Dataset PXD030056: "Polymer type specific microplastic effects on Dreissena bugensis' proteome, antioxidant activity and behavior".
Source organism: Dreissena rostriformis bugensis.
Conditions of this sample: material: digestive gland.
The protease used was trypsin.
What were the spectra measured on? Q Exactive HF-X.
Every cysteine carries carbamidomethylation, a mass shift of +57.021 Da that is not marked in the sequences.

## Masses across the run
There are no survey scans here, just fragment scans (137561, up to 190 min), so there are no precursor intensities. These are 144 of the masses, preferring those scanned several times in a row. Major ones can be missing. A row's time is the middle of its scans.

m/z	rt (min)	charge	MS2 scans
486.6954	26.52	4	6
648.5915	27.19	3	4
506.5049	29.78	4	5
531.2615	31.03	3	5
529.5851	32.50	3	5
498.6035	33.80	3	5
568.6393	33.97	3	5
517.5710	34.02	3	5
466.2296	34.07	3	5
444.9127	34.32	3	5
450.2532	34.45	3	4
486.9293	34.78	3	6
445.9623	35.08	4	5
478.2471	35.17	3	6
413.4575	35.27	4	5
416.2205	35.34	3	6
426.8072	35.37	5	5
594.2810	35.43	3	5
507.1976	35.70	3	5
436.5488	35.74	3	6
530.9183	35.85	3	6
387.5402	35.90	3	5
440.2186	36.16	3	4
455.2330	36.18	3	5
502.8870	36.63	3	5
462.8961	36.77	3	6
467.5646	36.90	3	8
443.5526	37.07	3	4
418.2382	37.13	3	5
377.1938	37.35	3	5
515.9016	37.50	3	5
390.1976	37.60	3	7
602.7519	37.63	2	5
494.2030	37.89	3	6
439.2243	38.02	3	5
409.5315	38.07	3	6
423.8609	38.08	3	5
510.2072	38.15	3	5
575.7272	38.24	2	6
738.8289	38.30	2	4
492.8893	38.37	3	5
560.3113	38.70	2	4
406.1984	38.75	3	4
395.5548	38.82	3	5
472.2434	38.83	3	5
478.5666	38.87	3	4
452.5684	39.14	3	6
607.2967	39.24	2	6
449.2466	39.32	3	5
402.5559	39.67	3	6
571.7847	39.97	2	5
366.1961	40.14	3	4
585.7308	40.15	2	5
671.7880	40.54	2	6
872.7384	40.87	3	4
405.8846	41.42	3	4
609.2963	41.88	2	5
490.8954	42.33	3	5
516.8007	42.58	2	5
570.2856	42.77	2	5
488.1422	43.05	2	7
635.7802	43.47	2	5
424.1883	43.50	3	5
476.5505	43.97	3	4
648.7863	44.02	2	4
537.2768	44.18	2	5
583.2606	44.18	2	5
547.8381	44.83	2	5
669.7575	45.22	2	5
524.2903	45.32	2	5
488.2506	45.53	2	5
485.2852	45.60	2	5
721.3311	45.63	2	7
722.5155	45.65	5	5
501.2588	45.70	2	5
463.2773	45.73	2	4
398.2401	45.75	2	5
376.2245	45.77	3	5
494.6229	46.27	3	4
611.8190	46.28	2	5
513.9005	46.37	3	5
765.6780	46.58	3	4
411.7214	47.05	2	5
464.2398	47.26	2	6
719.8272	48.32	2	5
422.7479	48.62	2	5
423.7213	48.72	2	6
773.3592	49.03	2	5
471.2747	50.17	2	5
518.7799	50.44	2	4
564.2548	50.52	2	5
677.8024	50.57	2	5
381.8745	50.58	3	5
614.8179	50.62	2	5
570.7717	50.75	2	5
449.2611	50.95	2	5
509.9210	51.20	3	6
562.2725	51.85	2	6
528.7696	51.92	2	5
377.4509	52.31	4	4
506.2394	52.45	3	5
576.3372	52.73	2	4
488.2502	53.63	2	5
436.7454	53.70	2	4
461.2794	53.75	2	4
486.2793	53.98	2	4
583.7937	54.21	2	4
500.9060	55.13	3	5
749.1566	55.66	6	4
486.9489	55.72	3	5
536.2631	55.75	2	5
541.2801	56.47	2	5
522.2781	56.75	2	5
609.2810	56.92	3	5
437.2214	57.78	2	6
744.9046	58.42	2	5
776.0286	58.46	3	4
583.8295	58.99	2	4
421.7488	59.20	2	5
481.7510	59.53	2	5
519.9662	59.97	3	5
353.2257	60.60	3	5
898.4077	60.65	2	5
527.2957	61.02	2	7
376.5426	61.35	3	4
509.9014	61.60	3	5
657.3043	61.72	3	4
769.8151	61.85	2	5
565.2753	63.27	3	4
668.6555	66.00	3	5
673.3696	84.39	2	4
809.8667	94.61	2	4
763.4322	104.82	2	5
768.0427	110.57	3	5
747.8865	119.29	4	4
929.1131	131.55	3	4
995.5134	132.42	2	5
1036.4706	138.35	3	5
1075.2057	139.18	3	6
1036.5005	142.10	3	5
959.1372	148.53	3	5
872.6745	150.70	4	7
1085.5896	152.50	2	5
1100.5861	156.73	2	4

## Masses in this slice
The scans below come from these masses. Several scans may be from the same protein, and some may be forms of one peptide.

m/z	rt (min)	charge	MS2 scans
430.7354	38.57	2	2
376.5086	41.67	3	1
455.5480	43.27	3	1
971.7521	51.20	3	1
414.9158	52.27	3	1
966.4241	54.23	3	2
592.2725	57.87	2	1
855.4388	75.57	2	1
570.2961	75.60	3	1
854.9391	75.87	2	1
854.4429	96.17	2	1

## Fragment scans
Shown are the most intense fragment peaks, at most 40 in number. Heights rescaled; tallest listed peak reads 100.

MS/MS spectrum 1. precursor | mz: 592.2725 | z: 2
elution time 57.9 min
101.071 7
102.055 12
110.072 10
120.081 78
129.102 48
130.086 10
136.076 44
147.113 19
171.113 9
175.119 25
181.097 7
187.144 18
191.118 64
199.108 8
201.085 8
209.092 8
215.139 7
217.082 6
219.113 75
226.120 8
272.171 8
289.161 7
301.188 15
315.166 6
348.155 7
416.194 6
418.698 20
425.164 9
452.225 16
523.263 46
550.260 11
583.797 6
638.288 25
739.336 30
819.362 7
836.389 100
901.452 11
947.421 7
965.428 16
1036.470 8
Explained peaks: y1 +R at 175.119, y2 +N at 289.161, y3 +Y at 452.225, y4 +A at 523.263, y5 +D at 638.288, y6 +T at 739.336, y7 +P at 836.389, y7²⁺ at 418.698, y8 +E at 965.428, y9 +A at 1036.470, b2 +FA at 219.113, b3 +E at 348.155, y7-NH3 at 819.362, y8-H2O at 947.421, a2 at 191.118, int. PT-CO at 171.113, int. PT-H2O at 181.097, int. PT at 199.108, int. AE at 201.085, int. TD at 217.082, imm E at 102.055, imm F at 120.081, imm Y at 136.076
Peptide: FAEPTDAYNR
Estimated confidence: secure, 99%
From: K Homology domain-containing protein (DPMN_083149, A0A9D4BAU4, Dreissena polymorpha)

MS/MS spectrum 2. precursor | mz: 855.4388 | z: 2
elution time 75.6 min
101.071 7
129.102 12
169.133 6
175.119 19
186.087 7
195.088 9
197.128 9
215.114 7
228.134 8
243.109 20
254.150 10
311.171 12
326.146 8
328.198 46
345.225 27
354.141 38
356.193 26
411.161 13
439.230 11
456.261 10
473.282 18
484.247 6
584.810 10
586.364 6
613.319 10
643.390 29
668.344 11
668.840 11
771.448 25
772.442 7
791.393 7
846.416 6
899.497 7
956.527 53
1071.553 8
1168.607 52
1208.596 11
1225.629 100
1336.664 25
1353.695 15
Explained peaks: y1 +R at 175.119, y3 +GL at 345.225, y4 +Q at 473.282, y5 +L at 586.364, y6 +G at 643.390, y7 +Q at 771.448, y9 +GQ at 956.527, y10 +D at 1071.553, y11 +P at 1168.607, y11²⁺ at 584.810, y12 +G at 1225.629, y12²⁺ at 613.319, y13 +Q at 1353.695, b3 +GAG at 186.087, b4 +G at 243.109, b5 +L at 356.193, b6 +Q at 484.247, y3-NH3 at 328.198, y4-NH3 at 456.261, y12-NH3 at 1208.596, y13-NH3 at 1336.664, y13-H2O²⁺ at 668.344, y13-NH3²⁺ at 668.840, a2 at 101.071, a4 at 215.114, int. GGL at 228.134
Peptide: GAGGLQGPDGQQGLQGLR as its M+1 isotope
Estimated confidence: secure, 99%
From: Fibrillar collagen NC1 domain-containing protein (DPMN_080192, A0A9D3YQE2, Dreissena polymorpha)

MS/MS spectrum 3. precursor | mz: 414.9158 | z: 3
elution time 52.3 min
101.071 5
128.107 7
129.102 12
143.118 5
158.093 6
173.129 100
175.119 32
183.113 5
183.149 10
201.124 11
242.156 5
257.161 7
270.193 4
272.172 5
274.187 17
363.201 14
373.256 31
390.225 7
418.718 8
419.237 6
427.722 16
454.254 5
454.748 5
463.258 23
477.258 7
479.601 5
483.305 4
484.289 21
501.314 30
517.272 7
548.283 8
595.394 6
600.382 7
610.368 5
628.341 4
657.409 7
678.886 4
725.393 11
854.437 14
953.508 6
Explained peaks: y1 +R at 175.119, y2 +P at 272.172, y3 +F at 419.237, y4 +E at 548.283, b2 +IR at 270.193, y1-NH3 at 158.093
Peptide: IRIPSKEFPR
Estimated confidence: probable, 90%
From: K Homology domain-containing protein (DPMN_083149, A0A9D4BAU4, Dreissena polymorpha)

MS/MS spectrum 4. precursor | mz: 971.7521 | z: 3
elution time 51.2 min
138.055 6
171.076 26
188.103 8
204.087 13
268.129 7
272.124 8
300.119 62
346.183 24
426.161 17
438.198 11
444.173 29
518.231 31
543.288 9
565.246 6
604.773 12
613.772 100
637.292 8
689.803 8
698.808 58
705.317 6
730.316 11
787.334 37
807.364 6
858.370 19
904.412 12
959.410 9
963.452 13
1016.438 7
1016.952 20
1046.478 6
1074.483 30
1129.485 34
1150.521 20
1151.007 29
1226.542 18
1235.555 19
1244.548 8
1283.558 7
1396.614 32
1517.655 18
Explained peaks: y3 +NGR at 346.183, y5 +GD at 518.231, y7 +PD at 730.316, y8 +G at 787.334, y9 +A at 858.370, y10 +T at 959.410, y11 +G at 1016.438, y12 +P[Oxidation] at 1129.485, y12²⁺ at 565.246, y13 +P at 1226.542, y13²⁺ at 613.772, y14 +G at 1283.558, y15 +P[Oxidation] at 1396.614, y15²⁺ at 698.808, y22²⁺ at 1016.952, y25²⁺ +PP[Oxidation]G at 1150.521, y27²⁺ +P[Oxidation]G at 1235.555, b5 at 444.173, b17 at 1517.655, y13-H2O²⁺ at 604.773, y15-H2O²⁺ at 689.803, b5-H2O at 426.161, int. P[Oxidation]G at 171.076, int. P[Oxidation]GP at 268.129, int. P[Oxidation]GT at 272.124, int. P[Oxidation]GE at 300.119, int. P[Oxidation]GPP[Oxidation]G at 438.198
Peptide: GSP[Oxidation]GEP[Oxidation]GPP[Oxidation]GPP[Oxidation]GPSGQP[Oxidation]GPP[Oxidation]GTAGPDGDNGR
Estimated confidence: outside chance, 30%
From: Fibrillar collagen NC1 domain-containing protein (DPMN_080192, A0A9D3YQE2, Dreissena polymorpha), if the peptide is right

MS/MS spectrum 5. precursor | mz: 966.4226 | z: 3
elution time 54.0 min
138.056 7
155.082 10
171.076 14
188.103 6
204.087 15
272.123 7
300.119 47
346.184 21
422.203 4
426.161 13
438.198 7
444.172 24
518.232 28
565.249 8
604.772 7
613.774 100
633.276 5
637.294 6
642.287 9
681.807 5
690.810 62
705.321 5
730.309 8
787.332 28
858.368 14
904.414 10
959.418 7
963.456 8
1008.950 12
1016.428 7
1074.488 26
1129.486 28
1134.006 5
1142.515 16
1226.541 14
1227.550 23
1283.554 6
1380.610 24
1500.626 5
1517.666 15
Explained peaks: y3 +NGR at 346.184, y5 +GD at 518.232, y7 +PD at 730.309, y8 +G at 787.332, y9 +A at 858.368, y10 +T at 959.418, y11 +G at 1016.428, y12 +P[Oxidation] at 1129.486, y12²⁺ at 565.249, y13 +P at 1226.541, y13²⁺ at 613.774, y14 +G at 1283.554, y14²⁺ at 642.287, y15 +P at 1380.610, y15²⁺ at 690.810, y22²⁺ at 1008.950, y25²⁺ +PP[Oxidation]G at 1142.515, y27²⁺ +P[Oxidation]G at 1227.550, b5 at 444.172, b17 at 1517.666, y13-H2O²⁺ at 604.772, y14-H2O²⁺ at 633.276, y15-H2O²⁺ at 681.807, y25-NH3²⁺ at 1134.006, b5-H2O at 426.161, b17-NH3 at 1500.626, int. GP at 155.082, int. P[Oxidation]G at 171.076, int. P[Oxidation]GT at 272.123, int. P[Oxidation]GE at 300.119, int. PGPP[Oxidation]G at 422.203, int. P[Oxidation]GPP[Oxidation]G at 438.198
Peptide: GSP[Oxidation]GEP[Oxidation]GPP[Oxidation]GPP[Oxidation]GPSGQPGPP[Oxidation]GTAGPDGDNGR
Estimated confidence: outside chance, 30%
From: Fibrillar collagen NC1 domain-containing protein (DPMN_080192, A0A9D3YQE2, Dreissena polymorpha), if the peptide is right

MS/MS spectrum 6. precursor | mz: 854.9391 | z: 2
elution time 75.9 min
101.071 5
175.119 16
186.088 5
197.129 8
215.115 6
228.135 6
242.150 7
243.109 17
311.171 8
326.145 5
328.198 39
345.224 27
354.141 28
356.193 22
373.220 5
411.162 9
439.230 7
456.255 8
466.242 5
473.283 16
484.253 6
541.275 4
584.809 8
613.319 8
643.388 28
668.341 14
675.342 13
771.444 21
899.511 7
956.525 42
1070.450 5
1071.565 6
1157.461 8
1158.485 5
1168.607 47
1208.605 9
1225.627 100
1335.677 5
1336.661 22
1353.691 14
Explained peaks: y1 +R at 175.119, y3 +GL at 345.224, y4 +Q at 473.283, y6 +GL at 643.388, y7 +Q at 771.444, y8 +Q at 899.511, y9 +G at 956.525, y10 +D at 1071.565, y11 +P at 1168.607, y11²⁺ at 584.809, y12 +G at 1225.627, y12²⁺ at 613.319, y13 +Q at 1353.691, b3 +GAG at 186.088, b4 +G at 243.109, b5 +L at 356.193, b6 +Q at 484.253, b7 +G at 541.275, y3-NH3 at 328.198, y4-NH3 at 456.255, y12-NH3 at 1208.605, y13-H2O at 1335.677, y13-NH3 at 1336.661, y13-H2O²⁺ at 668.341, b6-H2O at 466.242, a2 at 101.071, a4 at 215.115, int. GGL at 228.135, int. LQ at 242.150
Peptide: GAGGLQGPDGQQGLQGLR
Estimated confidence: secure, 99%
From: Fibrillar collagen NC1 domain-containing protein (DPMN_080192, A0A9D3YQE2, Dreissena polymorpha)

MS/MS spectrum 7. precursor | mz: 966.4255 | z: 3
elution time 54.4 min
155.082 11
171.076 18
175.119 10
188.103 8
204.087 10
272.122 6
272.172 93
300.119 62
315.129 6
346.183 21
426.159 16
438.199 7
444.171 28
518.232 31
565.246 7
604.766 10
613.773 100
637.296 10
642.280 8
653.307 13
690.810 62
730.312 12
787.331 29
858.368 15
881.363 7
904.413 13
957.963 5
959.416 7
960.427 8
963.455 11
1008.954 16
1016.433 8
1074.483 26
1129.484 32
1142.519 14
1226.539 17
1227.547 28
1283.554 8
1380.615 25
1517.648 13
Explained peaks: y1 +R at 175.119, y3 +NG at 346.183, y5 +GD at 518.232, y7 +PD at 730.312, y8 +G at 787.331, y9 +A at 858.368, y10 +T at 959.416, y11 +G at 1016.433, y12 +P[Oxidation] at 1129.484, y12²⁺ at 565.246, y13 +P at 1226.539, y13²⁺ at 613.773, y14 +G at 1283.554, y14²⁺ at 642.280, y15 +P at 1380.615, y15²⁺ at 690.810, y21²⁺ at 960.427, y22²⁺ +P at 1008.954, y25²⁺ +PP[Oxidation]G at 1142.519, y27²⁺ +P[Oxidation]G at 1227.547, b4 at 315.129, b5 +E at 444.171, b10 at 881.363, b17 at 1517.648, y13-H2O²⁺ at 604.766, b5-H2O at 426.159, int. GP at 155.082, int. P[Oxidation]G at 171.076, int. P[Oxidation]GT at 272.122, int. P[Oxidation]GE at 300.119, int. P[Oxidation]GPP[Oxidation]G at 438.199
Peptide: GSP[Oxidation]GEP[Oxidation]GPP[Oxidation]GPP[Oxidation]GPSGQPGPP[Oxidation]GTAGPDGDNGR
Estimated confidence: uncertain, 60%
From: Fibrillar collagen NC1 domain-containing protein (DPMN_080192, A0A9D3YQE2, Dreissena polymorpha), if the peptide is right

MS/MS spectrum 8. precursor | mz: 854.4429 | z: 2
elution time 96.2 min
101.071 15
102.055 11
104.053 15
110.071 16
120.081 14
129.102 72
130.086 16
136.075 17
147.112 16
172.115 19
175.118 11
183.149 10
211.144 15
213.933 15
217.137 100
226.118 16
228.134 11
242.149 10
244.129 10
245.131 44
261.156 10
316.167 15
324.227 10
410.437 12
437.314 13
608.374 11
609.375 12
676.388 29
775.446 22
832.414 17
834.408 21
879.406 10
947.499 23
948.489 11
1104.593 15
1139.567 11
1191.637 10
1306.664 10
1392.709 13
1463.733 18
Explained peaks: y1 +K at 147.112, y6 at 676.388, y7 +V at 775.446, y10 +TDI at 1104.593, y11 +S at 1191.637, y13 +SN at 1392.709, y14 +A at 1463.733, b2 +MI at 245.131, b3 +A at 316.167, y1-H2O at 129.102, y1-NH3 at 130.086, a2 at 217.137, imm M at 104.053
Peptide: MIASNSTDIVTTDLVK
Estimated confidence: probable, 90%
From: Innexin (inx, A0A9D4JHR1, Dreissena polymorpha)

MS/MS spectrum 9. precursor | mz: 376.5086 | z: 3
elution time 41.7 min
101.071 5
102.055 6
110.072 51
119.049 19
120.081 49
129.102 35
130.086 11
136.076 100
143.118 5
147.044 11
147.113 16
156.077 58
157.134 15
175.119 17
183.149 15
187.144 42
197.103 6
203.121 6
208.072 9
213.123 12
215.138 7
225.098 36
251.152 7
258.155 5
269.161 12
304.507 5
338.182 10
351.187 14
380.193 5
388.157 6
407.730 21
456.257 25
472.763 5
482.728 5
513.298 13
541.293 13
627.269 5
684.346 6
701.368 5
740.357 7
Explained peaks: y1 +H at 156.077, y2 +L at 269.161, y5 +NDE at 627.269, y6 +L at 740.357, y8²⁺ +SH at 482.728, b3 +YSH at 388.157, y2-H2O at 251.152, y3-H2O at 380.193, int. SHL at 338.182, imm E at 102.055, imm H at 110.072, imm Y at 136.076
Peptide: YSHLNDELH
Estimated confidence: secure, 99%
From: K Homology domain-containing protein (DPMN_083149, A0A9D4BAU4, Dreissena polymorpha)

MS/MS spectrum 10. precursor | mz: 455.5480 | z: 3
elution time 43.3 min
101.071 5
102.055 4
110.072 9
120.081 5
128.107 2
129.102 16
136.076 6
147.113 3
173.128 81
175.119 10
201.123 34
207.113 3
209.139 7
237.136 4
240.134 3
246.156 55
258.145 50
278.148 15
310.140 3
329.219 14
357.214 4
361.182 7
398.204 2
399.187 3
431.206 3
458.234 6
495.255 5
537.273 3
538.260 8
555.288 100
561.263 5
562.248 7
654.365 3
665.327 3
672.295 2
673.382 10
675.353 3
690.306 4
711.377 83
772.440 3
Explained peaks: no assignments
Peptide: no confident match

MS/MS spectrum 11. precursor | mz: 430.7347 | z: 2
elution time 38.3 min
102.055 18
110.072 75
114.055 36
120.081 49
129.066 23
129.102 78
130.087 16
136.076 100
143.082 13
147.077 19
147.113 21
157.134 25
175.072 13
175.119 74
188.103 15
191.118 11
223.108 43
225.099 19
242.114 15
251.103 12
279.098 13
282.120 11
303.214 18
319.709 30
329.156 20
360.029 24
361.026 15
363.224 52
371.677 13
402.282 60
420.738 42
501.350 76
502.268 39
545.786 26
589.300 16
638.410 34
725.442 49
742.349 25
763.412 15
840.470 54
Explained peaks: y1 +R at 175.119, y6 at 763.412, b5 at 589.300, imm E at 102.055, imm F at 120.081
Peptide: PSKEFPR
Estimated confidence: uncertain, 40%
From: K Homology domain-containing protein (DPMN_083149, A0A9D4BAU4, Dreissena polymorpha), if the peptide is right

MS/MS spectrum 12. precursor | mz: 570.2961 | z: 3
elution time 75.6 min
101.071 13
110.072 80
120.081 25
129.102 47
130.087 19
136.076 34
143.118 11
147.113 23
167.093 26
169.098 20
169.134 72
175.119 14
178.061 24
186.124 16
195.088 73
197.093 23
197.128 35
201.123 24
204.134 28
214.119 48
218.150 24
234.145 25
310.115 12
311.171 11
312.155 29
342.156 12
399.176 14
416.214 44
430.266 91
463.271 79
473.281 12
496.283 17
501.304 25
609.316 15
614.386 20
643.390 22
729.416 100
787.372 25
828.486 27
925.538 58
The same neutral mass as scan 6, at another charge and at about the same time. The peaks in common include that scan's y1, y4 and y6.
Explained peaks: y1 +R at 175.119, y4 +QGL at 473.281, y6 +GL at 643.390, a2 at 101.071
Peptide: GAGGLQGPDGQQGLQGLR
Estimated confidence: uncertain, 60%
From: Fibrillar collagen NC1 domain-containing protein (DPMN_080192, A0A9D3YQE2, Dreissena polymorpha), if the peptide is right

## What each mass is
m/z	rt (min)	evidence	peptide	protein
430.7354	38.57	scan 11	PSKEFPR (only a guess)	K Homology domain-containing protein (A0A9D4BAU4), if the peptide is right
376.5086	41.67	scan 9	YSHLNDELH	K Homology domain-containing protein (A0A9D4BAU4)
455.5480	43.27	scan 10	unassigned	-
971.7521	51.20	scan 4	GSP[Oxidation]GEP[Oxidation]GPP[Oxidation]GPP[Oxidation]GPSGQP[Oxidation]GPP[Oxidation]GTAGPDGDNGR (only a guess)	Fibrillar collagen NC1 domain-containing protein (A0A9D3YQE2), if the peptide is right
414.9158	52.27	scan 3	IRIPSKEFPR	K Homology domain-containing protein (A0A9D4BAU4)
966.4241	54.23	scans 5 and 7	GSP[Oxidation]GEP[Oxidation]GPP[Oxidation]GPP[Oxidation]GPSGQPGPP[Oxidation]GTAGPDGDNGR (uncertain)	Fibrillar collagen NC1 domain-containing protein (A0A9D3YQE2), if the peptide is right
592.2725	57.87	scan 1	FAEPTDAYNR	K Homology domain-containing protein (A0A9D4BAU4)
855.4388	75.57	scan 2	GAGGLQGPDGQQGLQGLR as its M+1 isotope	Fibrillar collagen NC1 domain-containing protein (A0A9D3YQE2)
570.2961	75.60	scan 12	GAGGLQGPDGQQGLQGLR (uncertain)	Fibrillar collagen NC1 domain-containing protein (A0A9D3YQE2), if the peptide is right
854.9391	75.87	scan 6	GAGGLQGPDGQQGLQGLR	Fibrillar collagen NC1 domain-containing protein (A0A9D3YQE2)
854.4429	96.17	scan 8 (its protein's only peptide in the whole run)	MIASNSTDIVTTDLVK	inx (rests on one peptide)

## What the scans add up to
- Scans 1, 3 and 9: 3 peptides of K Homology domain-containing protein (DPMN_083149, A0A9D4BAU4, Dreissena polymorpha). These scans cover residues 71-80, 130-138 and 144-153 of its 626 residues. Scan 11 may belong here too.